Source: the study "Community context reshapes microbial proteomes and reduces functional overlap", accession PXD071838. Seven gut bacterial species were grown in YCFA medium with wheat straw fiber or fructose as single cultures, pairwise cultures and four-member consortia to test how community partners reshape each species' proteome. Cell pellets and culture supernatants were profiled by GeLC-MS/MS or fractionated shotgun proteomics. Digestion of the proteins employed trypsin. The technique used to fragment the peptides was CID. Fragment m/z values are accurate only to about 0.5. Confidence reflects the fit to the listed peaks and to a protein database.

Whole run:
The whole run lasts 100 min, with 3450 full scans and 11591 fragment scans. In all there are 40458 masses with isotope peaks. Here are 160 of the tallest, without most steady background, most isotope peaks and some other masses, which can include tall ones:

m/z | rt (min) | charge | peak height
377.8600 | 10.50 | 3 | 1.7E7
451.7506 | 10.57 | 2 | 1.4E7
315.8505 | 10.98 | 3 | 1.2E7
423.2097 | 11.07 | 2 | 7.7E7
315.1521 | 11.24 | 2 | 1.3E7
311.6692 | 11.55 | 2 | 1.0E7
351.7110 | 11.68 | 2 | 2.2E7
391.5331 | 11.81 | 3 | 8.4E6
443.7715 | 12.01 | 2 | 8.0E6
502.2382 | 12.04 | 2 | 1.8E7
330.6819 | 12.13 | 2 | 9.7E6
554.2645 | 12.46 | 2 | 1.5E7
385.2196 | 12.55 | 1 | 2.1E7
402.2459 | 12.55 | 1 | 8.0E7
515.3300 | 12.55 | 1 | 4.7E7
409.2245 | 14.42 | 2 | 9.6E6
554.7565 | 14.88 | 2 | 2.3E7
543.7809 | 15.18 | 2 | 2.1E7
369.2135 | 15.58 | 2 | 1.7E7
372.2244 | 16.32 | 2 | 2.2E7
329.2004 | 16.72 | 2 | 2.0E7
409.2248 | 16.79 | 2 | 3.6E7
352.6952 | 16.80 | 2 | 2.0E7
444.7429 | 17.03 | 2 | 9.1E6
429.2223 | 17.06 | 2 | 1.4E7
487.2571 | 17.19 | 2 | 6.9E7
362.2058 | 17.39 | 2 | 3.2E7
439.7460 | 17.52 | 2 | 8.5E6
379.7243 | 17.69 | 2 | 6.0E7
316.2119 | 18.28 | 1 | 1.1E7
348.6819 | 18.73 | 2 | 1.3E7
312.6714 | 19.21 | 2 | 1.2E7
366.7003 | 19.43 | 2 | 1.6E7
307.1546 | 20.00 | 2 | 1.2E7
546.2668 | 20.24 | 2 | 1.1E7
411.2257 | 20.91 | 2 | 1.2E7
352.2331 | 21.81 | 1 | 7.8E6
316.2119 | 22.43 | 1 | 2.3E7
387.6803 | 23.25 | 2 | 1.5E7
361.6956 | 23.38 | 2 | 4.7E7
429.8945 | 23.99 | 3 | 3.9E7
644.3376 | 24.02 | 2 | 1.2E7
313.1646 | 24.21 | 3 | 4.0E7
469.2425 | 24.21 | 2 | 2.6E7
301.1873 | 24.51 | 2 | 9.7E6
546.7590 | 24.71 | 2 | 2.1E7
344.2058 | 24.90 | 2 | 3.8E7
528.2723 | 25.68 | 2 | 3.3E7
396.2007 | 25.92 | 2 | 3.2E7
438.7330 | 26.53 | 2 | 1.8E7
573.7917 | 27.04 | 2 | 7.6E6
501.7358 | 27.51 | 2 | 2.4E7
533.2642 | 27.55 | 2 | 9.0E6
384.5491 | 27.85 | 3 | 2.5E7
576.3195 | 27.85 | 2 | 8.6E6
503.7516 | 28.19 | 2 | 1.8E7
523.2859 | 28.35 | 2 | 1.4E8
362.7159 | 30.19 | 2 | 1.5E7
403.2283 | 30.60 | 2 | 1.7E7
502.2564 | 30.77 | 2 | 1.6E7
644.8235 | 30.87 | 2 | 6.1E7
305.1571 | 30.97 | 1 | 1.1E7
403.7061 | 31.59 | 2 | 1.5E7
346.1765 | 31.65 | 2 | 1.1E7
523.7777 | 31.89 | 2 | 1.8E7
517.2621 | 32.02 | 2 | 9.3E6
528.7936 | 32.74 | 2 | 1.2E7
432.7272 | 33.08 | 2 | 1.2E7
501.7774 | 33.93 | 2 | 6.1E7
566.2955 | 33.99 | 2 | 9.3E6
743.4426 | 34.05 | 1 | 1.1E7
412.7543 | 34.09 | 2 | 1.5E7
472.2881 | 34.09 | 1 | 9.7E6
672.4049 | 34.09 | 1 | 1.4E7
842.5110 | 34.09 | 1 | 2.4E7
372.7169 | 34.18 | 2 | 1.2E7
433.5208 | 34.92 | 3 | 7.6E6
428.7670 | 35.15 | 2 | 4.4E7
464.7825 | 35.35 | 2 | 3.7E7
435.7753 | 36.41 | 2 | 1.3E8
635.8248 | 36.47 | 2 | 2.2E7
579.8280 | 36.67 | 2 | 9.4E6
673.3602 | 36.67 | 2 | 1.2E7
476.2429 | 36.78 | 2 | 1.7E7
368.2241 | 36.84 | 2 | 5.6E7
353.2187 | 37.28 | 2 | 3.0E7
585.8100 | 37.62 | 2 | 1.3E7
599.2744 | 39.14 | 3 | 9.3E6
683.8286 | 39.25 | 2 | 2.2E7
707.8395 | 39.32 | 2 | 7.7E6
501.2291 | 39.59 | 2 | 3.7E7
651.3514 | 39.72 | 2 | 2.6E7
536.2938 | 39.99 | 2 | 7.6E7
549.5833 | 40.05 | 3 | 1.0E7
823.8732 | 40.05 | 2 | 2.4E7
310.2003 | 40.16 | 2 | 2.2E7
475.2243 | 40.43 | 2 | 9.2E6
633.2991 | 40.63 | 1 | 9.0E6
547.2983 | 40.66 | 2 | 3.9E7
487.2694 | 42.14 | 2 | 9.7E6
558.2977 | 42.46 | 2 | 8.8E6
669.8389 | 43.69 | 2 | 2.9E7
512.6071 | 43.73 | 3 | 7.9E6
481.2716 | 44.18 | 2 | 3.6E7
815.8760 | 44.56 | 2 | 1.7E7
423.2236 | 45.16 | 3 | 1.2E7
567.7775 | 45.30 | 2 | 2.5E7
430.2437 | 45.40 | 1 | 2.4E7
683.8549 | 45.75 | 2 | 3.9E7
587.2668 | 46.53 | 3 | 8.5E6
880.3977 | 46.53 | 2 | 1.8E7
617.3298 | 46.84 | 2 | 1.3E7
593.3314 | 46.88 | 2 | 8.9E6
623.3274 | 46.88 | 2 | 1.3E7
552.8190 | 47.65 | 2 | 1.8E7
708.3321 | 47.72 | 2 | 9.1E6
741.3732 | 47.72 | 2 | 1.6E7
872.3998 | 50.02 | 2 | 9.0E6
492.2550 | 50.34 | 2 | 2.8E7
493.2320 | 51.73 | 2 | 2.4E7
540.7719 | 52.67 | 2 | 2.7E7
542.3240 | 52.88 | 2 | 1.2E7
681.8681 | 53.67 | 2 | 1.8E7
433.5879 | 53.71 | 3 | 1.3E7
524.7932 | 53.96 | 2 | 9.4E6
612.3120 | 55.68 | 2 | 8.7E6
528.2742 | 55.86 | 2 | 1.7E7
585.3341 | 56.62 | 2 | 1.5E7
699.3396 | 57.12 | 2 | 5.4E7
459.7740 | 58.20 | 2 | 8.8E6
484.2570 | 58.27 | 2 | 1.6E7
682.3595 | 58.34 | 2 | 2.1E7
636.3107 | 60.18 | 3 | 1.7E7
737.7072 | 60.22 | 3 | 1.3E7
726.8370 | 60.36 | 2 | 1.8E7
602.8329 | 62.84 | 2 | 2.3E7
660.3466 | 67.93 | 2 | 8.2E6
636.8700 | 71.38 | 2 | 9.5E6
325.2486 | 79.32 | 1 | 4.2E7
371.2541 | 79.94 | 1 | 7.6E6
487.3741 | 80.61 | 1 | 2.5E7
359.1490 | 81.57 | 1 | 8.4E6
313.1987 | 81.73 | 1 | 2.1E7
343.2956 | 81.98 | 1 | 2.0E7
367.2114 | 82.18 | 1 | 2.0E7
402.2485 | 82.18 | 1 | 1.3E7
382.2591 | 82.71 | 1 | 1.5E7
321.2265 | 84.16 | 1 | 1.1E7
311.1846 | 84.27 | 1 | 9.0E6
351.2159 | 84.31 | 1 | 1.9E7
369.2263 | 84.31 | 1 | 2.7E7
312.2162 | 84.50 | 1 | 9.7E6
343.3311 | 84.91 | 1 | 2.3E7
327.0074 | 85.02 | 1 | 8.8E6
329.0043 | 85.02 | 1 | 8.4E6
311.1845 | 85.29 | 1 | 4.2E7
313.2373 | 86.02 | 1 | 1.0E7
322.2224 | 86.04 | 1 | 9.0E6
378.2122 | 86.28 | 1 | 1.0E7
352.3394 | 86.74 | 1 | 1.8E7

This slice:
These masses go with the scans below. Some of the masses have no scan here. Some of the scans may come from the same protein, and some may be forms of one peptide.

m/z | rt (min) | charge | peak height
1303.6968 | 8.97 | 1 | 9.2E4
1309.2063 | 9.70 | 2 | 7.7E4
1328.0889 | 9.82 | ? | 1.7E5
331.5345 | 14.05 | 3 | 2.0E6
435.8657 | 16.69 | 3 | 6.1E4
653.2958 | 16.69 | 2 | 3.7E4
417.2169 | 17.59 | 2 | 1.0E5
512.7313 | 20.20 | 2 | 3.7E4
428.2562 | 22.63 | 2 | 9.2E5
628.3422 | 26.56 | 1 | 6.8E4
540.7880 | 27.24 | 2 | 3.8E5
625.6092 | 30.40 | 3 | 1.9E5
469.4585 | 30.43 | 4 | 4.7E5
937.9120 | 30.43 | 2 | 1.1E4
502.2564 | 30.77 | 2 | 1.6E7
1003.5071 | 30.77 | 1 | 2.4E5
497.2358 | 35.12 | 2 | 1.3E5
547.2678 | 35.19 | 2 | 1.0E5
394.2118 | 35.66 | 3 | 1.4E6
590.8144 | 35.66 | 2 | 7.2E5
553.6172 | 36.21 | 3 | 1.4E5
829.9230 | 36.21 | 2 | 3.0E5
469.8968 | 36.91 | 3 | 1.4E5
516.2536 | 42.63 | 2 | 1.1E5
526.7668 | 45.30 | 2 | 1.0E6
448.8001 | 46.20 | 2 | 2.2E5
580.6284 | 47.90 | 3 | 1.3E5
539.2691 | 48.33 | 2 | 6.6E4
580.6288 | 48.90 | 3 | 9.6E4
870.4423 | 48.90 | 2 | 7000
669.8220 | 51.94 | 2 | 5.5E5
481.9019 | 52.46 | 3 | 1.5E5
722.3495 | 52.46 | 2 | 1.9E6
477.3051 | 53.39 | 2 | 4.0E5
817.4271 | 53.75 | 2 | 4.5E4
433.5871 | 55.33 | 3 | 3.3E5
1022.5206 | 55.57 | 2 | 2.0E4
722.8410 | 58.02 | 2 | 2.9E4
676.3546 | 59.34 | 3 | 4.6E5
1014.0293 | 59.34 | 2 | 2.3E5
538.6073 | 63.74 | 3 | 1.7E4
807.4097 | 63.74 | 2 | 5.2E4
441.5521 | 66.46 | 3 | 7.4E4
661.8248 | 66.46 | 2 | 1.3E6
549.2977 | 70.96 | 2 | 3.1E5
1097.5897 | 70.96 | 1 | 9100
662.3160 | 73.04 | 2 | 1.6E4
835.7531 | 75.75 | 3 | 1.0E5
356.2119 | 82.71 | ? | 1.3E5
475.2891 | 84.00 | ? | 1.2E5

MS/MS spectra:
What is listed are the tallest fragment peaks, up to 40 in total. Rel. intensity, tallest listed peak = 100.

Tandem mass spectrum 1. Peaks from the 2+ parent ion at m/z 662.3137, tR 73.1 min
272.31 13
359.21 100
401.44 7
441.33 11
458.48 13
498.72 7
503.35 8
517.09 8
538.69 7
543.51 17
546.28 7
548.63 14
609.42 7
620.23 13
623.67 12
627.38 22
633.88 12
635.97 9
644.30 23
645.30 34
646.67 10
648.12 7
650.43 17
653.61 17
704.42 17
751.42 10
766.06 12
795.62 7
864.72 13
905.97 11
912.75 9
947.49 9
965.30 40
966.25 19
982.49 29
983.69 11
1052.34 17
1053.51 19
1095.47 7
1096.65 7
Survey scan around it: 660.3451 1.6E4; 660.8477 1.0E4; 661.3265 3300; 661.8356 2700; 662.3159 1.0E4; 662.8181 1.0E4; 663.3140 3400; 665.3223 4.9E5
Top hit: N[Deamidated]LIDYMDVSPR - confident, 98%
Protein: DNA-directed RNA polymerase subunit beta (rpoB, A0A1M5ZRY5, Butyrivibrio fibrisolvens)
Annotation:
m/z 272.31: y2+
m/z 359.21: y3+
m/z 441.33: y4-NH3+
m/z 458.48: y4+
m/z 548.63: y9++
m/z 620.23: b5+
m/z 653.61: prec-H2O++
m/z 704.42: y6+
m/z 751.42: b6+
m/z 947.49: b8-H2O+
m/z 965.30: b8+
m/z 966.25: b8+ M+1
m/z 982.49: y8+
m/z 1052.34: b9+
m/z 1095.47: y9+

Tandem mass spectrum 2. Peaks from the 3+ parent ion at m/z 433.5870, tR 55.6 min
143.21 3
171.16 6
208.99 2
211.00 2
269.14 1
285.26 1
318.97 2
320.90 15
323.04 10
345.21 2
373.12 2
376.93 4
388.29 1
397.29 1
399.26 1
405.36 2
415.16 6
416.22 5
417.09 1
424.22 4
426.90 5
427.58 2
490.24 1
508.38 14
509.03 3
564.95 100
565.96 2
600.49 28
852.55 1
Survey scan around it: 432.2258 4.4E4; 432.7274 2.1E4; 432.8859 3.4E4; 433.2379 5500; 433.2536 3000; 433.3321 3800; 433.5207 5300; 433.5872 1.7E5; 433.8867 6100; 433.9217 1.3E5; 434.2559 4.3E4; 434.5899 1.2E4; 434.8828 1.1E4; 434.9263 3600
Top hit: VPSVYVEKLHK - tentative, 60%; or another sequence or form - tentative, 40%
Protein: HAD hydrolase, family IIA (EUBHAL_02938, C0EZS7, Anaerobutyricum hallii), if the peptide is right
Annotation:
m/z 323.04: b6++
m/z 600.49: y10++

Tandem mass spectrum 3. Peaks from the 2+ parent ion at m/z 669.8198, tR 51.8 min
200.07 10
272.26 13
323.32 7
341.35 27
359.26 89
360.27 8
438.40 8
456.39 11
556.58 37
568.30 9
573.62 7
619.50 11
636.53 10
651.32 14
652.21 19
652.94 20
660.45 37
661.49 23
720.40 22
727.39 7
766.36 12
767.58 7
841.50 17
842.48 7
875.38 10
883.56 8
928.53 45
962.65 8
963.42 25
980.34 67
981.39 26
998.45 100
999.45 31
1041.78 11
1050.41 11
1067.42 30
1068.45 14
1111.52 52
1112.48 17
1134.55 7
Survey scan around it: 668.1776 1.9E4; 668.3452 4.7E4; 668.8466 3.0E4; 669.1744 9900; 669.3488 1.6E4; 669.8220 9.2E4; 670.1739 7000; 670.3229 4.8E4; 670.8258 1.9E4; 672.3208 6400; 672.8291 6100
Relative to scan 1, this peptide measures about 15.01 Da heavier. The peaks in common include that scan's y2+ and y3+. Shifted by that mass, divided by the ion's charge: that scan's b6+ to 766.36, b8+ to 980.34, b9+ to 1067.42, y9++ to 556.58.
Top hit: NLIDYM[Oxidation]DVSPR - confident, 99%
Protein: DNA-directed RNA polymerase subunit beta (rpoB, A0A1M5ZRY5, Butyrivibrio fibrisolvens)
Annotation:
m/z 200.07: a2+
m/z 272.26: y2+
m/z 323.32: b3-H2O+
m/z 341.35: b3+
m/z 359.26: y3+
m/z 360.27: y3+ M+1
m/z 438.40: b4-H2O+
m/z 456.39: b4+
m/z 556.58: y9++
m/z 660.45: prec-H2O++
m/z 720.40: y6+
m/z 766.36: b6+
m/z 883.56: y7+
m/z 963.42: b8-NH3+
m/z 980.34: b8+
m/z 998.45: y8+
m/z 999.45: y8+ M+1
m/z 1050.41: b9-NH3+
m/z 1067.42: b9+
m/z 1068.45: b9+ M+1
m/z 1111.52: y9+
m/z 1112.48: y9+ M+1

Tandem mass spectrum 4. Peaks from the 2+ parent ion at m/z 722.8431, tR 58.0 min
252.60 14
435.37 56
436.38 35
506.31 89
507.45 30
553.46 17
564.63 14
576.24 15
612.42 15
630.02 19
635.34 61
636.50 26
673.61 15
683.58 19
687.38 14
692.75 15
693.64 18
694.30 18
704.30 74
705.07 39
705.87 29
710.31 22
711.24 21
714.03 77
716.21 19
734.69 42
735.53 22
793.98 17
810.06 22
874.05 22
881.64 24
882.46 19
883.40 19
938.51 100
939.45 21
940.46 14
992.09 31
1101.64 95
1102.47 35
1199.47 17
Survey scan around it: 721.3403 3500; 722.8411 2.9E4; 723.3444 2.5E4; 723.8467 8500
Top hit: VN[Deamidated]EYGFVEAPYR - fairly confident, 95%
Protein: DNA-directed RNA polymerase subunit beta (rpoB, A0A1M5ZRY5, Butyrivibrio fibrisolvens)
Annotation:
m/z 435.37: y3+
m/z 506.31: y4+
m/z 507.45: y4+ M+1
m/z 635.34: y5+
m/z 636.50: y5+ M+1
m/z 673.61: y11++
m/z 694.30: b6-NH3+
m/z 714.03: prec-H2O++
m/z 734.69: y6+
m/z 735.53: y6+ M+1
m/z 881.64: y7+
m/z 938.51: y8+
m/z 1101.64: y9+
m/z 1102.47: y9+ M+1

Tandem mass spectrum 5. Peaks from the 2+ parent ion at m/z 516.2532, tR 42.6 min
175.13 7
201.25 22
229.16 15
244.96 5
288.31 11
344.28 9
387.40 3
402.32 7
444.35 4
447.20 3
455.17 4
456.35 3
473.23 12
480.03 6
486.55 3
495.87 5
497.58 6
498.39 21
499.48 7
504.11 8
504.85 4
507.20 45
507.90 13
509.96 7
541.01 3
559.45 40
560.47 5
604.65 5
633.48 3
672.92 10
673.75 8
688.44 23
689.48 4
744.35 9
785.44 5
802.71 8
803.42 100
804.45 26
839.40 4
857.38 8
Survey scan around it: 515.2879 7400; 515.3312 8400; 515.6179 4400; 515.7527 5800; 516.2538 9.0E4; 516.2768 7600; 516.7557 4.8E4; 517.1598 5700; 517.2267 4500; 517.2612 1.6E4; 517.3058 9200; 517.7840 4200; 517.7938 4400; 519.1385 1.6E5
Top hit: DLDEN[Deamidated]GVIR - confident, 99%
Protein: DNA-directed RNA polymerase subunit beta (rpoB, A0A1M5ZRY5, Butyrivibrio fibrisolvens)
Annotation:
m/z 175.13: y1+
m/z 201.25: a2+
m/z 229.16: b2+
m/z 288.31: y2+
m/z 344.28: b3+
m/z 387.40: y3+
m/z 402.32: y7++
m/z 444.35: y4+
m/z 455.17: b4-H2O+
m/z 473.23: b4+
m/z 507.20: prec-H2O++
m/z 559.45: y5+
m/z 560.47: y5+ M+1
m/z 688.44: y6+
m/z 689.48: y6+ M+1
m/z 744.35: b7+
m/z 785.44: y7-H2O+
m/z 803.42: y7+
m/z 804.45: y7+ M+1
m/z 839.40: b8-H2O+
m/z 857.38: b8+

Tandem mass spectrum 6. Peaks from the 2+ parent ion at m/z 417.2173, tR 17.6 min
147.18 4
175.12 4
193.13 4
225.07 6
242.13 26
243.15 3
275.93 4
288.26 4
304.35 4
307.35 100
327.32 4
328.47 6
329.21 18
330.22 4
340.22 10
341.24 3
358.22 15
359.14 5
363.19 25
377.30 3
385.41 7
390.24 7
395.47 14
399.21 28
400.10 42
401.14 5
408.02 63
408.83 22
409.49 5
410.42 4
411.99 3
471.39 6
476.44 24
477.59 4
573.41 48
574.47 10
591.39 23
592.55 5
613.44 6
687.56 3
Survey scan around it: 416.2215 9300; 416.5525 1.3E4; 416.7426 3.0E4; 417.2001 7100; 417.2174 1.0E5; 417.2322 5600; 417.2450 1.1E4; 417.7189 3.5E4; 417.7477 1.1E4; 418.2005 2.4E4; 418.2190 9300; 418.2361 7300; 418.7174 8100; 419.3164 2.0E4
Top hit: EIDLSEK - fairly confident, 90%
Protein: Uncharacterized protein (RIL182_01894, C7G7S2, Roseburia intestinalis)
Annotation:
m/z 147.18: y1+
m/z 225.07: b2-H2O+
m/z 340.22: b3-H2O+
m/z 358.22: b3+
m/z 359.14: b3+ M+1
m/z 363.19: y3+
m/z 408.02: prec-H2O++
m/z 471.39: b4+
m/z 476.44: y4+
m/z 477.59: y4+ M+1
m/z 591.39: y5+
m/z 592.55: y5+ M+1

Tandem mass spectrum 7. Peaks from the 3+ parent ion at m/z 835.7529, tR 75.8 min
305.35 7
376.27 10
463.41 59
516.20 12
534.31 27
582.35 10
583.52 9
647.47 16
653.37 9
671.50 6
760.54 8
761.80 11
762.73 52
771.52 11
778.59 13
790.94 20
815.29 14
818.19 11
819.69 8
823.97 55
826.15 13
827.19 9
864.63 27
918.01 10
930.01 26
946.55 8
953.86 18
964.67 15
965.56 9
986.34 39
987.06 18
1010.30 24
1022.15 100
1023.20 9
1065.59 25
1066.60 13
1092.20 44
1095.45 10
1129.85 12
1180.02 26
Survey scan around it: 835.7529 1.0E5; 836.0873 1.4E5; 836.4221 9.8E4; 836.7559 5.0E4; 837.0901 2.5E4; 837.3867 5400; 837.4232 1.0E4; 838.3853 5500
Top hit: IGGQILAEDVVDETTGEMLASAGTK - confident, 99%
Protein: DNA-directed RNA polymerase subunit beta (rpoB, A0A1M5ZRY5, Butyrivibrio fibrisolvens)
Annotation:
m/z 305.35: y3+
m/z 376.27: y4+
m/z 463.41: y5+
m/z 534.31: y6+
m/z 582.35: b6+
m/z 647.47: y7+
m/z 653.37: b7+
m/z 760.54: y8-H2O+
m/z 762.73: b15-H2O++
m/z 771.52: b15++
m/z 778.59: y8+
m/z 864.63: b17++
m/z 930.01: b18++
m/z 946.55: y10-H2O+
m/z 964.67: y10+
m/z 965.56: y10+ M+1
m/z 986.34: b19++
m/z 1010.30: y20-H2O++
m/z 1022.15: b20++
m/z 1065.59: y11+ or b21++
m/z 1092.20: b22-H2O++
m/z 1129.85: b23++

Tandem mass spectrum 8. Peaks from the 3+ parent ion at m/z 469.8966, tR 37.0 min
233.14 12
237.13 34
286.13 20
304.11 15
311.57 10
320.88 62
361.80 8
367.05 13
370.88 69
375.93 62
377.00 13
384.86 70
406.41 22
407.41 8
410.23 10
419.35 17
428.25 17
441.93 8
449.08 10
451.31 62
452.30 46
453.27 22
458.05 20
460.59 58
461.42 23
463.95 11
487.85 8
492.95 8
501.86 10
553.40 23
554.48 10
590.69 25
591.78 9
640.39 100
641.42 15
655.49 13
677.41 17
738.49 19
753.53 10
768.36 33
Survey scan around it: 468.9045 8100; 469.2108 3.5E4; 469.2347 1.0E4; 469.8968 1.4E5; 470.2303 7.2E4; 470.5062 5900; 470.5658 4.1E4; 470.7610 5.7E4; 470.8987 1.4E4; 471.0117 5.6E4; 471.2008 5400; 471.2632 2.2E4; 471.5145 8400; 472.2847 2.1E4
Top hit: TTHVDTISFSN[Deamidated]GK - leaning, 70%; or another sequence or form - doubtful, 30%
Protein: Arabinoxylan arabinofuranohydrolase (SAMN02745229_01657, A0A1M5YP39, Butyrivibrio fibrisolvens), if the peptide is right
Annotation:
m/z 320.88: y6++
m/z 375.93: b7-H2O++
m/z 384.86: b7++
m/z 406.41: y4+
m/z 407.41: y4+ M+1
m/z 492.95: b9-H2O++
m/z 501.86: b9++
m/z 553.40: y5+
m/z 640.39: y6+
m/z 641.42: y6+ M+1
m/z 655.49: b6+
m/z 753.53: y7+
m/z 768.36: b7+

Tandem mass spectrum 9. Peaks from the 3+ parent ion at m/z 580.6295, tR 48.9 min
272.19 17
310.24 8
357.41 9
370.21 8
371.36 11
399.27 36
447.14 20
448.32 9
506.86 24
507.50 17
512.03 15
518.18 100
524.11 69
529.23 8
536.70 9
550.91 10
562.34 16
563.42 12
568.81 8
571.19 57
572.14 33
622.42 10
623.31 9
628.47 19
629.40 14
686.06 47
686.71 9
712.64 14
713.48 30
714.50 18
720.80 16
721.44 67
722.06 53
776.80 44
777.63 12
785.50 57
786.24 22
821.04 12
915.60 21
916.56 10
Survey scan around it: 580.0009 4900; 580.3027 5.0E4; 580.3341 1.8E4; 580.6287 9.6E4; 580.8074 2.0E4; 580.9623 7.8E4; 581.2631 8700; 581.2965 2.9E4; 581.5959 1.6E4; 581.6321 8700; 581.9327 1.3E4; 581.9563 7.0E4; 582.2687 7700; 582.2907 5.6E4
Top hit: VAQAN[Deamidated]TPLDAEGHFIR - fairly confident, 90%
Protein: DNA-directed RNA polymerase subunit beta (rpoB, A0A1M5ZRY5, Butyrivibrio fibrisolvens)
Annotation:
m/z 370.21: b4+
m/z 524.11: y14+++
m/z 529.23: y9++
m/z 628.47: y11++
m/z 686.06: y12++
m/z 721.44: y13++
m/z 785.50: y14++
m/z 821.04: y15++

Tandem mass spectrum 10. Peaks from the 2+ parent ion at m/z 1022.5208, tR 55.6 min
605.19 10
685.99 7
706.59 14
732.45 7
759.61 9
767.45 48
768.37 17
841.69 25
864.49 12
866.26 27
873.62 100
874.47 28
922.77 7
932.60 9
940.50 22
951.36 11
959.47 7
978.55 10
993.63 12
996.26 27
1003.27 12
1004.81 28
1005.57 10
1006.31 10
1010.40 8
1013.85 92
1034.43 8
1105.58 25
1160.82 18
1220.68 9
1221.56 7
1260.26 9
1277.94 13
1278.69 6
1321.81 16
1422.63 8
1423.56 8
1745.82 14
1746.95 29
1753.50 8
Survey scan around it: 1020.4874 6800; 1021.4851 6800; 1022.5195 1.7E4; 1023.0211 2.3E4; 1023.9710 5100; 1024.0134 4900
Top hit: QAVPLLTTDAPAVGTGM[Oxidation]EQ[Deamidated]K - fairly confident, 90%
Protein: DNA-directed RNA polymerase subunit beta (rpoB, A0A1M5ZRY5, Butyrivibrio fibrisolvens)
Annotation:
m/z 706.59: b7-NH3+
m/z 759.61: y15-H2O++
m/z 767.45: y7+
m/z 768.37: y7+ M+1
m/z 864.49: y17-H2O++
m/z 866.26: y8+
m/z 873.62: y17++
m/z 922.77: b9-NH3+
m/z 993.63: b10-NH3+
m/z 1010.40: b10+
m/z 1013.85: prec-H2O++
m/z 1034.43: y10+
m/z 1105.58: y11+
m/z 1160.82: b12-H2O+
m/z 1220.68: y12+
m/z 1221.56: y12+ M+1
m/z 1277.94: b13+
m/z 1321.81: y13+
m/z 1422.63: y14+
m/z 1423.56: y14+ M+1
m/z 1745.82: y17+

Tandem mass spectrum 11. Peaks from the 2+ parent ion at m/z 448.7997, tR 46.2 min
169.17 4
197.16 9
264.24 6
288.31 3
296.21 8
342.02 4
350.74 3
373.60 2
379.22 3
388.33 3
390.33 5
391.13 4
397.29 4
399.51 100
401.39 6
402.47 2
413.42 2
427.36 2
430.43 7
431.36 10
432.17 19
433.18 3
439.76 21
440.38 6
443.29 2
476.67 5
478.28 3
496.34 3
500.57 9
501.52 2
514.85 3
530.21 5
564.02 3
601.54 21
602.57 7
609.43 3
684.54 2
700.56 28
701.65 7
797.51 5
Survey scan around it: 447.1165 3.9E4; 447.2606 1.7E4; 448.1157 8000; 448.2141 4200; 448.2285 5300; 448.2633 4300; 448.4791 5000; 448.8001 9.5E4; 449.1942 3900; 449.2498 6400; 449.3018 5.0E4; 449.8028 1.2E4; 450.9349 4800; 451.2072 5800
Top hit: VPVTVLIR - confident, 99%
Protein: DNA-directed RNA polymerase subunit beta (rpoB, A0A1M5ZRY5, Butyrivibrio fibrisolvens)
Annotation:
m/z 169.17: a2+
m/z 197.16: b2+
m/z 288.31: y2+
m/z 296.21: b3+
m/z 379.22: b4-H2O+
m/z 397.29: b4+
m/z 399.51: y7++
m/z 401.39: y3+
m/z 402.47: y3+ M+1
m/z 439.76: prec-H2O++
m/z 496.34: b5+
m/z 500.57: y4+
m/z 501.52: y4+ M+1
m/z 601.54: y5+
m/z 602.57: y5+ M+1
m/z 609.43: b6+
m/z 700.56: y6+
m/z 701.65: y6+ M+1
m/z 797.51: y7+

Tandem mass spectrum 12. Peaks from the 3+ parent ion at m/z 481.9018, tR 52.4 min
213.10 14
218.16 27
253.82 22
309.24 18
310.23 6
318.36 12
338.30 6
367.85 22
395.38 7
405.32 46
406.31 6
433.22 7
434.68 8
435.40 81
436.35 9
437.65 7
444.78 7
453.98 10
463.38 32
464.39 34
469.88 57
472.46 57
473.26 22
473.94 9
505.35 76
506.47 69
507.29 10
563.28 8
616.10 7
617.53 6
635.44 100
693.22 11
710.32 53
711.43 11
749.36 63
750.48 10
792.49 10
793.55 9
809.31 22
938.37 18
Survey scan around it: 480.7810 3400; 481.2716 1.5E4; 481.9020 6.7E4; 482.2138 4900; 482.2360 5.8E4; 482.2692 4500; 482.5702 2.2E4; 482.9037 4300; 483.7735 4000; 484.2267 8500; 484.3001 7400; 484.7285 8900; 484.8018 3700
Top hit: VNEYGFVEAPYR - confident, 99%
Protein: DNA-directed RNA polymerase subunit beta (rpoB, A0A1M5ZRY5, Butyrivibrio fibrisolvens)
Annotation:
m/z 218.16: y3++
m/z 253.82: y4++ or b4++
m/z 318.36: y5++
m/z 338.30: y2+
m/z 367.85: y6++
m/z 405.32: b7++
m/z 435.40: y3+
m/z 436.35: y3+ M+1
m/z 469.88: y8++ or b8++
m/z 505.35: b9++
m/z 563.28: b5+
m/z 616.10: y10++
m/z 617.53: y5-H2O+
m/z 635.44: y5+ or b11++
m/z 710.32: b6+
m/z 711.43: b6+ M+1
m/z 809.31: b7+
m/z 938.37: b8+ or y8+

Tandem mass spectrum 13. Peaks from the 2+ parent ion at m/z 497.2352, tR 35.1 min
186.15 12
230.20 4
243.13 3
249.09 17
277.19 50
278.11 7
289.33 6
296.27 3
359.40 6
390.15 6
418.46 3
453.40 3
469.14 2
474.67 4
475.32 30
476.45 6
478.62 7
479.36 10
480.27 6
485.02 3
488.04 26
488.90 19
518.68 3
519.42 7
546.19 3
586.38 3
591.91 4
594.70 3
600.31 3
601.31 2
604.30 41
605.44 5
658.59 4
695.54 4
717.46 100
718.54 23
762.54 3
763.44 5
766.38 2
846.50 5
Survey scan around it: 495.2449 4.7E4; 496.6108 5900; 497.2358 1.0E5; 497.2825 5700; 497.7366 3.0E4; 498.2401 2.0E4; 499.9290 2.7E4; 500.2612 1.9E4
Top hit: FEIEGENR - confident, 99%
Protein: DNA-directed RNA polymerase subunit beta (rpoB, A0A1M5ZRY5, Butyrivibrio fibrisolvens)
Annotation:
m/z 249.09: a2+
m/z 277.19: b2+
m/z 289.33: y2+
m/z 359.40: y6++
m/z 390.15: b3+
m/z 475.32: y4+
m/z 476.45: y4+ M+1
m/z 488.04: prec-H2O++
m/z 519.42: b4+
m/z 586.38: y5-H2O+
m/z 604.30: y5+
m/z 605.44: y5+ M+1
m/z 717.46: y6+
m/z 718.54: y6+ M+1
m/z 846.50: y7+

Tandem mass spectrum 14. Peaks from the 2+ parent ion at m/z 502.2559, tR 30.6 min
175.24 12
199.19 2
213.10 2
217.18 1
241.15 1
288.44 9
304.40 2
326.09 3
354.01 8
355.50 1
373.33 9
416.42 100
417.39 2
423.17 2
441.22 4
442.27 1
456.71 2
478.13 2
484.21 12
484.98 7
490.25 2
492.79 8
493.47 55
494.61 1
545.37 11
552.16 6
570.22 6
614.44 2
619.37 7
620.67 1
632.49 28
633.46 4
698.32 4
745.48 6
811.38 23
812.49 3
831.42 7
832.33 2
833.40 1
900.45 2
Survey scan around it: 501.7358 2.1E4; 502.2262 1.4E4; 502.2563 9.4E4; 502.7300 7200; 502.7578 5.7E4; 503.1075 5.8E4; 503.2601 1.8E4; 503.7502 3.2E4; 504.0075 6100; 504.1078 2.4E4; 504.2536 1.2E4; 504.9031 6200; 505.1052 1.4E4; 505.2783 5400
Top hit: EEISEQIR - fairly confident, 90%
Annotation:
m/z 175.24: y1+
m/z 288.44: y2+
m/z 373.33: y6++
m/z 416.42: y3+
m/z 417.39: y3+ M+1
m/z 441.22: b4-H2O+
m/z 442.27: b4-H2O+ M+1
m/z 493.47: prec-H2O++
m/z 545.37: y4+
m/z 570.22: b5-H2O+
m/z 632.49: y5+
m/z 633.46: y5+ M+1
m/z 698.32: b6-H2O+
m/z 745.48: y6+
m/z 811.38: b7-H2O+

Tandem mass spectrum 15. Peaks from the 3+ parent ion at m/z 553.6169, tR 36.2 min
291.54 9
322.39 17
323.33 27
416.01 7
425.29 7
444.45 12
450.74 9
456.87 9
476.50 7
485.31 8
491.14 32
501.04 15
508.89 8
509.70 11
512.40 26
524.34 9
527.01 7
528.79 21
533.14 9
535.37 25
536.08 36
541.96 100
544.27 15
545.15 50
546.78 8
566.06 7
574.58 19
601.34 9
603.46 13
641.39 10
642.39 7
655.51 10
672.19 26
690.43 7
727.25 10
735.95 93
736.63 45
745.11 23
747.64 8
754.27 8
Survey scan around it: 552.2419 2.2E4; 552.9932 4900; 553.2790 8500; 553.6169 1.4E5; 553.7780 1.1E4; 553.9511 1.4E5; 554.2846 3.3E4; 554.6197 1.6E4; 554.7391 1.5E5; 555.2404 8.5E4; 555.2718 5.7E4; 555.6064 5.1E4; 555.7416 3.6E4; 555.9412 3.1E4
Top hit: AVQNVEIGTGSGVDGQK - confident, 99%
Protein: Arabinoxylan arabinofuranohydrolase (SAMN02745229_01657, A0A1M5YP39, Butyrivibrio fibrisolvens)
Annotation:
m/z 416.01: y9-H2O++
m/z 456.87: b9++
m/z 476.50: b10-H2O++
m/z 485.31: b10++
m/z 509.70: y11++
m/z 512.40: b5+
m/z 528.79: b11++
m/z 574.58: y12++
m/z 603.46: y6+
m/z 641.39: b6+
m/z 690.43: y7+
m/z 745.11: y15++
m/z 747.64: y8+

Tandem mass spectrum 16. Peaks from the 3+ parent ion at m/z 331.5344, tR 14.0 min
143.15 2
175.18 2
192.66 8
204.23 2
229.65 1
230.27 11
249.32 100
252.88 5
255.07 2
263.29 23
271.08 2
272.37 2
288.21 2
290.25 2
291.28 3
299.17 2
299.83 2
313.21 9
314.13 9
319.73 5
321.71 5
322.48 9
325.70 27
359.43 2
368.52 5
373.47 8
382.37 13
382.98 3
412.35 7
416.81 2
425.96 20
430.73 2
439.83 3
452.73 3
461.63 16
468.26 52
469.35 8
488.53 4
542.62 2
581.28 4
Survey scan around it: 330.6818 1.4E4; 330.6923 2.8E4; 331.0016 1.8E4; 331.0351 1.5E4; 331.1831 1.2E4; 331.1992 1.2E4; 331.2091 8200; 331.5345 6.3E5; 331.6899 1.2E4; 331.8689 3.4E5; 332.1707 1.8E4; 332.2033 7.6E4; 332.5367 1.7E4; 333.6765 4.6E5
Top hit: LAARLTGYK - leaning, 75%; or another sequence or form - doubtful, 25%
Protein: Transcription termination/antitermination protein NusA (nusA, A0A1M6CCX3, Butyrivibrio fibrisolvens), if the peptide is right
Annotation:
m/z 263.29: b5++
m/z 291.28: y5++
m/z 325.70: prec-H2O+++
m/z 412.35: b4+
m/z 468.26: y4+
m/z 469.35: y4+ M+1
m/z 581.28: y5+

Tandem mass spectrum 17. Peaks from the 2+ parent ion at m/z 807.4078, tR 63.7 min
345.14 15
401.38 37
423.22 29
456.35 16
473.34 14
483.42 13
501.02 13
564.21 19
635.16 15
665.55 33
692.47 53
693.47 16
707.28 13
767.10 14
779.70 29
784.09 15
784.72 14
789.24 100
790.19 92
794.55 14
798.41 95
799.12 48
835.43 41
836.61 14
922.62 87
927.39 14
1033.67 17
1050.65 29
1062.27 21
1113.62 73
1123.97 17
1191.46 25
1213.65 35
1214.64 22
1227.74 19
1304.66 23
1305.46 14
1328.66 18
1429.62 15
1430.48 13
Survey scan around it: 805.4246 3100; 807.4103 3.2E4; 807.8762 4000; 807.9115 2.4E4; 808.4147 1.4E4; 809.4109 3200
Top hit: PSTDYQSGLLELYK - confident, 99%
Protein: DNA-directed RNA polymerase subunit beta (rpoB, A0A1M5ZRY5, Butyrivibrio fibrisolvens)
Annotation:
m/z 401.38: b4+
m/z 423.22: y3+
m/z 564.21: b5+
m/z 665.55: y5+
m/z 692.47: b6+
m/z 693.47: b6+ M+1
m/z 798.41: prec-H2O++
m/z 835.43: y7+
m/z 836.61: y7+ M+1
m/z 922.62: y8+
m/z 1050.65: y9+
m/z 1191.46: b11+
m/z 1213.65: y10+
m/z 1214.64: y10+ M+1
m/z 1304.66: b12+
m/z 1328.66: y11+
m/z 1429.62: y12+
m/z 1430.48: y12+ M+1

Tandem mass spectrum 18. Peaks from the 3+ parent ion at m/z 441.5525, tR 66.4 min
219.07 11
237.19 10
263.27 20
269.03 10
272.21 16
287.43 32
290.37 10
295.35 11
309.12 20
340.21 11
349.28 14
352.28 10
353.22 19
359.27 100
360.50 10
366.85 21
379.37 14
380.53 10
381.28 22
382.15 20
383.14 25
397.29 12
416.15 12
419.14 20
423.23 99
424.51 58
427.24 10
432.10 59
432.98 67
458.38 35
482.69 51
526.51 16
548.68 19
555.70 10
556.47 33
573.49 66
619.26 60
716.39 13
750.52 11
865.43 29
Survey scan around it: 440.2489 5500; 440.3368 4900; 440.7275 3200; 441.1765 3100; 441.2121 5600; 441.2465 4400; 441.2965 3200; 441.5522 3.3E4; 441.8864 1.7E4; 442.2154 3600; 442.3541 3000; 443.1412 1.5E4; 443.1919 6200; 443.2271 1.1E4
Against scan 1, the neutral mass is about 0.98 Da lighter. The peaks in common include scan 1's y2+, y3+ and y4+.
Top hit: NLIDYMDVSPR - confident, 99%
Protein: DNA-directed RNA polymerase subunit beta (rpoB, A0A1M5ZRY5, Butyrivibrio fibrisolvens)
Annotation:
m/z 272.21: y2+
m/z 287.43: y5++
m/z 359.27: y3+
m/z 366.85: b6-H2O++
m/z 424.51: b7-H2O++
m/z 458.38: y4+
m/z 482.69: b8++
m/z 526.51: b9++
m/z 573.49: y5+
m/z 619.26: b5+
m/z 750.52: b6+
m/z 865.43: b7+

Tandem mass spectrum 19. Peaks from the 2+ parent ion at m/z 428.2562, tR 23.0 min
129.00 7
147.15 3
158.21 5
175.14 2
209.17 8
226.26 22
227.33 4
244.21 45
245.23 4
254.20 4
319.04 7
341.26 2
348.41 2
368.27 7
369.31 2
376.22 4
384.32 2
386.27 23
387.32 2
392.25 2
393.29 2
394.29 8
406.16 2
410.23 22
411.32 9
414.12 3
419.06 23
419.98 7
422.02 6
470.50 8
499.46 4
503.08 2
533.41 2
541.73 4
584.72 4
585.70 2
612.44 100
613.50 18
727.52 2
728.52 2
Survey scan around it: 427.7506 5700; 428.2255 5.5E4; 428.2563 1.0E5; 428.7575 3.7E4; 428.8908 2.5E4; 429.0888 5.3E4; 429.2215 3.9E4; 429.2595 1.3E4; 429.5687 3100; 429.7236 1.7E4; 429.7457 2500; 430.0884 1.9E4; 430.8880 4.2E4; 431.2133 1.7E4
Top hit: RNDLIPK - confident, 98%
Protein: DNA-directed RNA polymerase subunit beta (rpoB, A0A1M5ZRY5, Butyrivibrio fibrisolvens)
Annotation:
m/z 147.15: y1+
m/z 226.26: y2-H2O+
m/z 244.21: y2+
m/z 254.20: b2-NH3+
m/z 368.27: b3-H2O+
m/z 386.27: b3+
m/z 387.32: b3+ M+1
m/z 419.06: prec-H2O++
m/z 470.50: y4+
m/z 499.46: b4+
m/z 612.44: b5+
m/z 613.50: b5+ M+1

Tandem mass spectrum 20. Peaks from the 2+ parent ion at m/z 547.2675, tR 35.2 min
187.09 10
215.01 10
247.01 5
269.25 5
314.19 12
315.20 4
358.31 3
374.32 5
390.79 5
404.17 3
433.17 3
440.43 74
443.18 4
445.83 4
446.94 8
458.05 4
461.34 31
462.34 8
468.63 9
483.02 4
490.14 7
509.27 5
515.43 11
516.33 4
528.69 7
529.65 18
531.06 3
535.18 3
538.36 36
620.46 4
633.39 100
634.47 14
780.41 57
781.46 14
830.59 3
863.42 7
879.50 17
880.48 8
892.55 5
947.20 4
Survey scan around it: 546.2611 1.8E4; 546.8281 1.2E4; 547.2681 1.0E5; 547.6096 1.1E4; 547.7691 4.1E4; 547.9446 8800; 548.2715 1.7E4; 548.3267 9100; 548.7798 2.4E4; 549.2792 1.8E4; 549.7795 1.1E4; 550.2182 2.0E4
Top hit: DVVM[Oxidation]PEIM[Oxidation]K - confident, 98%
Protein: DNA-directed RNA polymerase subunit beta (rpoB, A0A1M5ZRY5, Butyrivibrio fibrisolvens)
Annotation:
m/z 187.09: a2+
m/z 215.01: b2+
m/z 314.19: b3+
m/z 390.79: y6++
m/z 433.17: a4+
m/z 440.43: y7++
m/z 443.18: b4-H2O+
m/z 461.34: b4+
m/z 462.34: b4+ M+1
m/z 538.36: prec-H2O++
m/z 633.39: y5+
m/z 634.47: y5+ M+1
m/z 780.41: y6+
m/z 781.46: y6+ M+1
m/z 879.50: y7+
m/z 880.48: y7+ M+1

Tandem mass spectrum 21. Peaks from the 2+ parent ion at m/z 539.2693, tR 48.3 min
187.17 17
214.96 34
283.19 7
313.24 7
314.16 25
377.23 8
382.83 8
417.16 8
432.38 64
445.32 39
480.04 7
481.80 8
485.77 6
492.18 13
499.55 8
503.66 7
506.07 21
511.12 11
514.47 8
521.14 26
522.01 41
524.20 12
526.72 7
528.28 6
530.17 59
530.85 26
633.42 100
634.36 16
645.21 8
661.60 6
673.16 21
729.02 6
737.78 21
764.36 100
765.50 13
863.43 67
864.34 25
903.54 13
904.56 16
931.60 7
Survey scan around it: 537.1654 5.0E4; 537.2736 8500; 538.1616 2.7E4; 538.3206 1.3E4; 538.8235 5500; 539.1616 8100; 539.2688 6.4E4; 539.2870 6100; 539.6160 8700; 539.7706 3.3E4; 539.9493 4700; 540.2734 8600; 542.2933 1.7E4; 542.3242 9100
Relative to scan 20, this peptide measures about 16.00 Da lighter. Recurring here: that scan's b2+, b3+ and y5+. Shifted by that mass, divided by the ion's charge: scan 20's b4+ to 445.32, y6+ to 764.36, y6++ to 382.83, y7+ to 863.43, y7++ to 432.38.
Top hit: DVVMPEIM[Oxidation]K - confident, 98%
Protein: DNA-directed RNA polymerase subunit beta (rpoB, A0A1M5ZRY5, Butyrivibrio fibrisolvens)
Annotation:
m/z 187.17: a2+
m/z 214.96: b2+
m/z 314.16: b3+
m/z 382.83: y6++
m/z 417.16: a4+
m/z 432.38: y7++
m/z 445.32: b4+
m/z 481.80: y8++
m/z 524.20: b5-H2O+
m/z 530.17: prec-H2O++
m/z 633.42: y5+
m/z 634.36: y5+ M+1
m/z 764.36: y6+
m/z 765.50: y6+ M+1
m/z 863.43: y7+
m/z 864.34: y7+ M+1
m/z 931.60: b8+

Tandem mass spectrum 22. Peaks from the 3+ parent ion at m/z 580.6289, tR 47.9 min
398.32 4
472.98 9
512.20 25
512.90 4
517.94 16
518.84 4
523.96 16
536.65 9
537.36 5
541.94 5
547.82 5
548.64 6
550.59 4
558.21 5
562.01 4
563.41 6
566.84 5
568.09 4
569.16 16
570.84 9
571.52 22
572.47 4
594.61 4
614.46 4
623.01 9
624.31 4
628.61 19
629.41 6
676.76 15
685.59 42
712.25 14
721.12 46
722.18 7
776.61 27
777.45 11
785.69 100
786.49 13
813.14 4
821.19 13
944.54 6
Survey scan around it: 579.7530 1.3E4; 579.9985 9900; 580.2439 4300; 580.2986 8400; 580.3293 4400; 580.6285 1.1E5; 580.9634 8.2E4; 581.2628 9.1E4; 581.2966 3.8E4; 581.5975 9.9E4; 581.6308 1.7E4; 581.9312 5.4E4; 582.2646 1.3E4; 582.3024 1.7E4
Top hit: VAQ[Deamidated]ANTPLDAEGHFIR - tentative, 45%; or VAQAN[Deamidated]TPLDAEGHFIR - tentative, 45%
The fragments leave the site open.
Protein: DNA-directed RNA polymerase subunit beta (rpoB, A0A1M5ZRY5, Butyrivibrio fibrisolvens)
Annotation for the leading candidate:
m/z 472.98: y8++
m/z 523.96: y14+++
m/z 628.61: y11++
m/z 685.59: y12++
m/z 721.12: y13++
m/z 776.61: y14-H2O++
m/z 785.69: y14++
m/z 821.19: y15++
m/z 944.54: y8+

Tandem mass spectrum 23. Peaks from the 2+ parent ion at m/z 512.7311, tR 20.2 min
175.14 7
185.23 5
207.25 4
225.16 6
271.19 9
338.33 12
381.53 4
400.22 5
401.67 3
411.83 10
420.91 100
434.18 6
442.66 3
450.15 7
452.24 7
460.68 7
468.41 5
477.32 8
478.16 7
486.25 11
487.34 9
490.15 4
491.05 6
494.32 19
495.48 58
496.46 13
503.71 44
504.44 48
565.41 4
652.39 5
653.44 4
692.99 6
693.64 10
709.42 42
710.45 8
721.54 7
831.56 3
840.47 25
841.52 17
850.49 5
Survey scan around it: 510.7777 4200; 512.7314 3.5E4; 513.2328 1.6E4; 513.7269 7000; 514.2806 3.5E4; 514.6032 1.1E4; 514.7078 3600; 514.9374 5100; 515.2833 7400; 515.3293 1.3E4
Top hit: ALMGSN[Deamidated]M[Oxidation]QR - leaning, 75%; or ALMGSNM[Oxidation]Q[Deamidated]R - doubtful, 20%
The fragments leave the site open.
Protein: DNA-directed RNA polymerase subunit beta (rpoB, A0A1M5ZRY5, Butyrivibrio fibrisolvens)
Annotation for the leading candidate:
m/z 175.14: y1+
m/z 185.23: b2+
m/z 411.83: y7-H2O++
m/z 420.91: y7++
m/z 450.15: y3+
m/z 477.32: y8++
m/z 503.71: prec-H2O++
m/z 565.41: y4+
m/z 652.39: y5+
m/z 709.42: y6+
m/z 710.45: y6+ M+1
m/z 840.47: y7+
m/z 841.52: y7+ M+1
m/z 850.49: b8+

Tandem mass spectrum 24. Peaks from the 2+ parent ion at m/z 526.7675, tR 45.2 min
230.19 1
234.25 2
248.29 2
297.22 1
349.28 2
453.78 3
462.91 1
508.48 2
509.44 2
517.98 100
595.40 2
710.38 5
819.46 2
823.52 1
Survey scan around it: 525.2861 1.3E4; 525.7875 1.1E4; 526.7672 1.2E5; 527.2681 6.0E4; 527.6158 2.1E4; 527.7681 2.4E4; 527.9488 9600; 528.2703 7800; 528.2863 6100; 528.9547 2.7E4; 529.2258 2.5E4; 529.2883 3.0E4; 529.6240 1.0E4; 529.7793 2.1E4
Top hit: AGTIDFVDSK - confident, 99%
Protein: DNA-directed RNA polymerase subunit beta (rpoB, A0A1M5ZRY5, Butyrivibrio fibrisolvens)
Annotation:
m/z 230.19: b3+
m/z 234.25: y2+
m/z 349.28: y3+
m/z 453.78: y8-H2O++
m/z 517.98: prec-H2O++
m/z 710.38: y6+
m/z 819.46: b8+

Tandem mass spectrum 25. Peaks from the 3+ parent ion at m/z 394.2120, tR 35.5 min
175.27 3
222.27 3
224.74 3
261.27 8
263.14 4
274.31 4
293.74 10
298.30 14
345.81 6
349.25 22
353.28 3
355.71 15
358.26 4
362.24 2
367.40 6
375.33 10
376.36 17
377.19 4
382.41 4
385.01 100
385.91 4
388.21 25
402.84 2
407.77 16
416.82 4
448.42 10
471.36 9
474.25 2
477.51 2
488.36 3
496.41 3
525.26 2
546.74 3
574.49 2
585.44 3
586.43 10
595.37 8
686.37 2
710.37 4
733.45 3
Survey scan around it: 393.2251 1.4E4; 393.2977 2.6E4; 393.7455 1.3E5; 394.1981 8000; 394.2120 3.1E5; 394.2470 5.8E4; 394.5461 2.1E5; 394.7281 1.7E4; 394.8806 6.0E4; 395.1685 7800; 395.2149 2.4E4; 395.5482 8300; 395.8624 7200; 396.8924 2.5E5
Relative to scan 24, this peptide measures about 128.09 Da heavier. The peaks in common include that scan's y3+ and y6+. Moved by the same mass: that scan's b3+ to 358.26 (b4+ here).
Top hit: KAGTIDFVDSK - confident, 99%
Protein: DNA-directed RNA polymerase subunit beta (rpoB, A0A1M5ZRY5, Butyrivibrio fibrisolvens)
Annotation:
m/z 293.74: b6++
m/z 298.30: y5++
m/z 349.25: y3+
m/z 355.71: y6++
m/z 358.26: b4+
m/z 367.40: b7++
m/z 388.21: prec-H2O+++
m/z 407.77: b8-H2O++
m/z 416.82: b8++
m/z 448.42: y4+
m/z 471.36: b5+
m/z 586.43: b6+
m/z 595.37: y5+
m/z 710.37: y6+
m/z 733.45: b7+

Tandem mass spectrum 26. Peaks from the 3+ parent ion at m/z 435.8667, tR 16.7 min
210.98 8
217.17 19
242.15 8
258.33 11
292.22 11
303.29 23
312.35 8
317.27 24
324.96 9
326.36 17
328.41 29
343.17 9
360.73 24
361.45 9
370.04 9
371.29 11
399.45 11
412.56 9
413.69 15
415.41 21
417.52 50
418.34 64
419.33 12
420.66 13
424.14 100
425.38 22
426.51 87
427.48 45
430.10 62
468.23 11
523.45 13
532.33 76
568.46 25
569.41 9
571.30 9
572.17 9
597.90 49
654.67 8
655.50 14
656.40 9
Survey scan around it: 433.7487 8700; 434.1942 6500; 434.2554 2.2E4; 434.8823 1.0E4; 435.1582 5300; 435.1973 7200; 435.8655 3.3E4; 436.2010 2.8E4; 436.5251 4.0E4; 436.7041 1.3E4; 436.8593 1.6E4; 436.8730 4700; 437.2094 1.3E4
Top hit: YKEETSEYQ[Deamidated]K - fairly confident, 90%
Protein: DNA-directed RNA polymerase subunit beta (rpoB, A0A1M5ZRY5, Butyrivibrio fibrisolvens)
Annotation:
m/z 258.33: y2-H2O+
m/z 292.22: b2+
m/z 326.36: b5++
m/z 328.41: y5++
m/z 370.04: b6++ or y6-H2O++
m/z 430.10: prec-H2O+++
m/z 532.33: b4-H2O+
m/z 568.46: y4+
m/z 569.41: y4+ M+1
m/z 655.50: y5+

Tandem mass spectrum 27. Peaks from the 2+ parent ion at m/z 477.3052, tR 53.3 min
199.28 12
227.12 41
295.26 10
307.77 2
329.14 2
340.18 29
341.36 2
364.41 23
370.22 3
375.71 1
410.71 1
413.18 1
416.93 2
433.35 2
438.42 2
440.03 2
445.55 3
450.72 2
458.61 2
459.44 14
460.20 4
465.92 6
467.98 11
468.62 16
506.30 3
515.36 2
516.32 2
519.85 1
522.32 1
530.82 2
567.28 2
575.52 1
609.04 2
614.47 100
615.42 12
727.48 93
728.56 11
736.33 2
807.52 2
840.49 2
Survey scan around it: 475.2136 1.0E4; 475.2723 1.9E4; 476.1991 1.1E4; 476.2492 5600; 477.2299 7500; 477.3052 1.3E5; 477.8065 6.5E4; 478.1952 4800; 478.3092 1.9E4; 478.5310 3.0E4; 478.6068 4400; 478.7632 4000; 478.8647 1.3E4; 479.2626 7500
Top hit: no confident match

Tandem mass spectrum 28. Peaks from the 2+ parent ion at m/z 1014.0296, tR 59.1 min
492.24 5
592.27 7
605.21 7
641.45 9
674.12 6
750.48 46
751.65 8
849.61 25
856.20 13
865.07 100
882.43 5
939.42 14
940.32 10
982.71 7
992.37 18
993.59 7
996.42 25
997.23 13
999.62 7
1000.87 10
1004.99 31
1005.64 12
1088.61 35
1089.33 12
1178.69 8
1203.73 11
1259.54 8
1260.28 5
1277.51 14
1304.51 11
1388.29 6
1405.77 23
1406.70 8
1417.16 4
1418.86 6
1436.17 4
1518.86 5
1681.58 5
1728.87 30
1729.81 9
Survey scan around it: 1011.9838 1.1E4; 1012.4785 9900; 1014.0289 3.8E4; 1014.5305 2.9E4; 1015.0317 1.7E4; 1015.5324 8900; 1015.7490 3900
Compared with scan 10, this peptide measures about 16.98 Da lighter. Moved by the same mass: that scan's y7+ to 750.48, y8+ to 849.61, y11+ to 1088.61, y12+ to 1203.73, y13+ to 1304.51.
Top hit: QAVPLLTTDAPAVGTGMEQK - fairly confident, 90%
Protein: DNA-directed RNA polymerase subunit beta (rpoB, A0A1M5ZRY5, Butyrivibrio fibrisolvens)
Annotation:
m/z 492.24: b5-NH3+
m/z 592.27: y5+
m/z 605.21: b6-NH3+
m/z 750.48: y7+
m/z 751.65: y7+ M+1
m/z 849.61: y8+
m/z 856.20: y17-H2O++
m/z 865.07: y17++
m/z 939.42: b9+
m/z 940.32: b9+ M+1
m/z 982.71: a10+
m/z 999.62: y10-H2O+
m/z 1004.99: prec-H2O++
m/z 1088.61: y11+
m/z 1178.69: b12+
m/z 1203.73: y12+
m/z 1304.51: y13+
m/z 1405.77: y14+
m/z 1406.70: y14+ M+1
m/z 1418.86: b15-NH3+
m/z 1518.86: y15+
m/z 1728.87: y17+
m/z 1729.81: y17+ M+1

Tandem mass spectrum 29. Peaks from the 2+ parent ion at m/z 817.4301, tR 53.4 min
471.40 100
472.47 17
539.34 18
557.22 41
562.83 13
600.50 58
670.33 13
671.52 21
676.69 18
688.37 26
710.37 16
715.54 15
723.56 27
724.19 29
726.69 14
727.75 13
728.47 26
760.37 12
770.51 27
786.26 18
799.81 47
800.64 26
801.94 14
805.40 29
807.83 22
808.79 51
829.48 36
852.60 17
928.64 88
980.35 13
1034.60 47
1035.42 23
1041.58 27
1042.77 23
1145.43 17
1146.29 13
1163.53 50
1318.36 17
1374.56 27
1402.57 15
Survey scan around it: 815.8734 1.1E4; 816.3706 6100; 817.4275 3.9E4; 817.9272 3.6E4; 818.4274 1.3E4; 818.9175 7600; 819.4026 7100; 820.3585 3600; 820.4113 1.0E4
Top hit: STGPYSLVTQQ[Deamidated]PLGGK - leaning, 80%; or STGPYSLVTQ[Deamidated]QPLGGK - doubtful, 10%
The fragments leave the site open.
Protein: DNA-directed RNA polymerase subunit beta (rpoB, A0A1M5ZRY5, Butyrivibrio fibrisolvens)
Annotation for the leading candidate:
m/z 471.40: y5+
m/z 472.47: y5+ M+1
m/z 600.50: y6+
m/z 688.37: b7-H2O+
m/z 710.37: y7-H2O+
m/z 723.56: y14++
m/z 728.47: y7+
m/z 805.40: b8+
m/z 808.79: prec-H2O++
m/z 829.48: y8+
m/z 928.64: y9+
m/z 1034.60: b10+
m/z 1035.42: b10+ M+1
m/z 1041.58: y10+
m/z 1042.77: y10+ M+1
m/z 1163.53: b11+

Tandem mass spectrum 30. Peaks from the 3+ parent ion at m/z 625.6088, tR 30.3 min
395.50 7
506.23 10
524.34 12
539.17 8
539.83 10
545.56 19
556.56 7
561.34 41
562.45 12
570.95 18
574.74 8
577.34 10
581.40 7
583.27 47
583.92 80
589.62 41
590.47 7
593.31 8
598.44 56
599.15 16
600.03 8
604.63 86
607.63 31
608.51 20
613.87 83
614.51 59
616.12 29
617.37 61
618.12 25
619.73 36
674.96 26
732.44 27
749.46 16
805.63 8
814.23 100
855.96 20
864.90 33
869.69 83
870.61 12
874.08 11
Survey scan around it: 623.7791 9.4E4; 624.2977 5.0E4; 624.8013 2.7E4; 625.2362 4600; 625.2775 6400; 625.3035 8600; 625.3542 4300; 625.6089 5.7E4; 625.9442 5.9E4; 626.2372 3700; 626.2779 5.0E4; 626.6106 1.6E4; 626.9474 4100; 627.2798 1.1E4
Top hit: M[Oxidation]TYDDGEKEEYHLTK - confident, 99%
Protein: DNA-directed RNA polymerase subunit beta (rpoB, A0A1M5ZRY5, Butyrivibrio fibrisolvens)
Annotation:
m/z 524.34: y8++
m/z 607.63: b10++
m/z 617.37: y10++
m/z 619.73: prec-H2O+++
m/z 674.96: y11++
m/z 732.44: y12++
m/z 814.23: y13++ or b13++

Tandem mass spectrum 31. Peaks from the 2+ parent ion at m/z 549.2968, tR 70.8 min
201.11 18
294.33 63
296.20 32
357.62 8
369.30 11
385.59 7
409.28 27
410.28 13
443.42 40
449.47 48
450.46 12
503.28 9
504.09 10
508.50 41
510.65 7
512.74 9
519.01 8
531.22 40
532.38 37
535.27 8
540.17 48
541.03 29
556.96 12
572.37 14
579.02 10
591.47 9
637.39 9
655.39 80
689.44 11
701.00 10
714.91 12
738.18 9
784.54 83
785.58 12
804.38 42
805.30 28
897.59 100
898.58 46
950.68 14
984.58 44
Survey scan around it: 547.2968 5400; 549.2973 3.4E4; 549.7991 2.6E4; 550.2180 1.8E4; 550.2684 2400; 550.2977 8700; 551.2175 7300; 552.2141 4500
Top hit: LSLEFVDFK - confident, 99%
Protein: DNA-directed RNA polymerase subunit beta (rpoB, A0A1M5ZRY5, Butyrivibrio fibrisolvens)
Annotation:
m/z 201.11: b2+
m/z 294.33: y2+
m/z 296.20: b3-H2O+
m/z 409.28: y3+
m/z 443.42: b4+
m/z 449.47: y7++
m/z 508.50: y4+
m/z 540.17: prec-H2O++
m/z 572.37: b5-H2O+
m/z 637.39: y5-H2O+
m/z 655.39: y5+
m/z 689.44: b6+
m/z 784.54: y6+
m/z 785.58: y6+ M+1
m/z 804.38: b7+
m/z 805.30: b7+ M+1
m/z 897.59: y7+
m/z 898.58: y7+ M+1
m/z 984.58: y8+

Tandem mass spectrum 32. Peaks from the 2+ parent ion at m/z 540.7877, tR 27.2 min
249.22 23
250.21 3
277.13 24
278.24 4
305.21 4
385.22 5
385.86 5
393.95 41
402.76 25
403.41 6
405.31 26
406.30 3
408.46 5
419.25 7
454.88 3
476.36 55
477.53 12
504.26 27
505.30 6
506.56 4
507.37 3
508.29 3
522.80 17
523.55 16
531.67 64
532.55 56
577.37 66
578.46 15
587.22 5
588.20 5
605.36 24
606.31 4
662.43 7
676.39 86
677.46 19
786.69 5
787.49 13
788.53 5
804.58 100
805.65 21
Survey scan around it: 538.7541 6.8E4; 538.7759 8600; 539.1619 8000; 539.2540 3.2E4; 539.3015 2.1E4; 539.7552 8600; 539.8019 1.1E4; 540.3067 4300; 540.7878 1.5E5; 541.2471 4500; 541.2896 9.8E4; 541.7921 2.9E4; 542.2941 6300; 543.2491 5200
Top hit: YLQVTGNTGK - confident, 99%
Protein: Arabinoxylan arabinofuranohydrolase (SAMN02745229_01657, A0A1M5YP39, Butyrivibrio fibrisolvens)
Annotation:
m/z 249.22: a2+
m/z 277.13: b2+
m/z 305.21: y3+
m/z 393.95: y8-H2O++
m/z 402.76: y8++
m/z 405.31: b3+
m/z 406.30: b3+ M+1
m/z 419.25: y4+
m/z 476.36: y5+
m/z 477.53: y5+ M+1
m/z 504.26: b4+
m/z 505.30: b4+ M+1
m/z 531.67: prec-H2O++
m/z 577.37: y6+
m/z 578.46: y6+ M+1
m/z 605.36: b5+
m/z 606.31: b5+ M+1
m/z 662.43: b6+
m/z 676.39: y7+
m/z 677.46: y7+ M+1
m/z 787.49: y8-NH3+
m/z 788.53: y8-NH3+ M+1
m/z 804.58: y8+
m/z 805.65: y8+ M+1

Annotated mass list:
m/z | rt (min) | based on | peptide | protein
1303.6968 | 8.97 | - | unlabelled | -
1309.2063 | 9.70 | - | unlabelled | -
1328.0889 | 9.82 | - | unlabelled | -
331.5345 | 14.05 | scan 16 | LAARLTGYK (uncertain) | nusA, if the peptide is right
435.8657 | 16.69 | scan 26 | YKEETSEYQ[Deamidated]K | rpoB
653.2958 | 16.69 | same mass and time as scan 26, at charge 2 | YKEETSEYQ[Deamidated]K | rpoB
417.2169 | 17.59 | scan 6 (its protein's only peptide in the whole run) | EIDLSEK | Uncharacterized protein (C7G7S2) (rests on one peptide)
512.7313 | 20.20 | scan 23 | ALMGSN[Deamidated]M[Oxidation]QR (site uncertain) | rpoB
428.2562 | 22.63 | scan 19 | RNDLIPK | rpoB
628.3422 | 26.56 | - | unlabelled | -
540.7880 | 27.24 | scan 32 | YLQVTGNTGK | Arabinoxylan arabinofuranohydrolase (A0A1M5YP39)
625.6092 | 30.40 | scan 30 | M[Oxidation]TYDDGEKEEYHLTK | rpoB
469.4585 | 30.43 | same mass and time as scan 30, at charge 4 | M[Oxidation]TYDDGEKEEYHLTK | rpoB
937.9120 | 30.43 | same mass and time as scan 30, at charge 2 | M[Oxidation]TYDDGEKEEYHLTK | rpoB
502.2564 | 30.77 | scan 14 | EEISEQIR | -
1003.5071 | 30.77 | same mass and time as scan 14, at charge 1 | EEISEQIR | -
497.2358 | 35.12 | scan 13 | FEIEGENR | rpoB
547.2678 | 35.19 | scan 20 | DVVM[Oxidation]PEIM[Oxidation]K | rpoB
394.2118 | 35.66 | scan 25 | KAGTIDFVDSK | rpoB
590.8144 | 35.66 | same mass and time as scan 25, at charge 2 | KAGTIDFVDSK | rpoB
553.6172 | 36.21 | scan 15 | AVQNVEIGTGSGVDGQK | Arabinoxylan arabinofuranohydrolase (A0A1M5YP39)
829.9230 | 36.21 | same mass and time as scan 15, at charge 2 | AVQNVEIGTGSGVDGQK | Arabinoxylan arabinofuranohydrolase (A0A1M5YP39)
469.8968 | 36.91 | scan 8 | TTHVDTISFSN[Deamidated]GK (uncertain) | Arabinoxylan arabinofuranohydrolase (A0A1M5YP39), if the peptide is right
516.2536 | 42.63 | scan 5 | DLDEN[Deamidated]GVIR | rpoB
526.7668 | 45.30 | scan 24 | AGTIDFVDSK | rpoB
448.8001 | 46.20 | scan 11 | VPVTVLIR | rpoB
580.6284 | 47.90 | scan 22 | VAQ[Deamidated]ANTPLDAEGHFIR (site uncertain) | rpoB
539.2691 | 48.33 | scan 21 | DVVMPEIM[Oxidation]K | rpoB
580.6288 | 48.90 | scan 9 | VAQAN[Deamidated]TPLDAEGHFIR | rpoB
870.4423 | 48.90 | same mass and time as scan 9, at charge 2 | VAQAN[Deamidated]TPLDAEGHFIR | rpoB
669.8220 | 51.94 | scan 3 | NLIDYM[Oxidation]DVSPR | rpoB
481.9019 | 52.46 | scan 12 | VNEYGFVEAPYR | rpoB
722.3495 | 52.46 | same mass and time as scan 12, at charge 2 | VNEYGFVEAPYR | rpoB
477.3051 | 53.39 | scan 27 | unlabelled | -
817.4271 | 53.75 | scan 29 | STGPYSLVTQQ[Deamidated]PLGGK (site uncertain) | rpoB
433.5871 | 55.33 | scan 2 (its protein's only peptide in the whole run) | VPSVYVEKLHK (uncertain) | HAD hydrolase, family IIA (C0EZS7), if the peptide is right (rests on one peptide)
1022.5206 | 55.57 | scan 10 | QAVPLLTTDAPAVGTGM[Oxidation]EQ[Deamidated]K | rpoB
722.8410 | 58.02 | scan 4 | VN[Deamidated]EYGFVEAPYR | rpoB
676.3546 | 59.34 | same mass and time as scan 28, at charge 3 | QAVPLLTTDAPAVGTGMEQK | rpoB
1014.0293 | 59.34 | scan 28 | QAVPLLTTDAPAVGTGMEQK | rpoB
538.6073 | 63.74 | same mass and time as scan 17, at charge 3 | PSTDYQSGLLELYK | rpoB
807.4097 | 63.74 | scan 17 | PSTDYQSGLLELYK | rpoB
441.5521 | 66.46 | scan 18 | NLIDYMDVSPR | rpoB
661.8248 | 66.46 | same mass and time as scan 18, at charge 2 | NLIDYMDVSPR | rpoB
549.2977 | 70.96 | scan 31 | LSLEFVDFK | rpoB
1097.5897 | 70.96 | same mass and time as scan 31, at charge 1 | LSLEFVDFK | rpoB
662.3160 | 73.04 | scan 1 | N[Deamidated]LIDYMDVSPR | rpoB
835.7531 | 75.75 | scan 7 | IGGQILAEDVVDETTGEMLASAGTK | rpoB
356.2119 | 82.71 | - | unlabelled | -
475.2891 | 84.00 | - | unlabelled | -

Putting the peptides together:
- Scans 1, 3, 4, 5, 7, 9, 10, 11, 12, 13, 17, 18, 19, 20, 21, 22, 23, 24, 25, 26, 28, 29, 30 and 31: 18 peptides of DNA-directed RNA polymerase subunit beta (rpoB, A0A1M5ZRY5, Butyrivibrio fibrisolvens). These scans cover residues 64-72, 194-201, 229-242, 289-313, 395-401, 564-575, 604-619, 626-646, 667-695, 708-718, 722-736, 845-853, 1046-1054, 1114-1129 and 1229-1236 of its 1289 residues.
- Scans 15 and 32: 2 peptides of Arabinoxylan arabinofuranohydrolase (SAMN02745229_01657, A0A1M5YP39, Butyrivibrio fibrisolvens). These scans cover residues 537-563 of its 807 residues. Scan 8 may belong here too.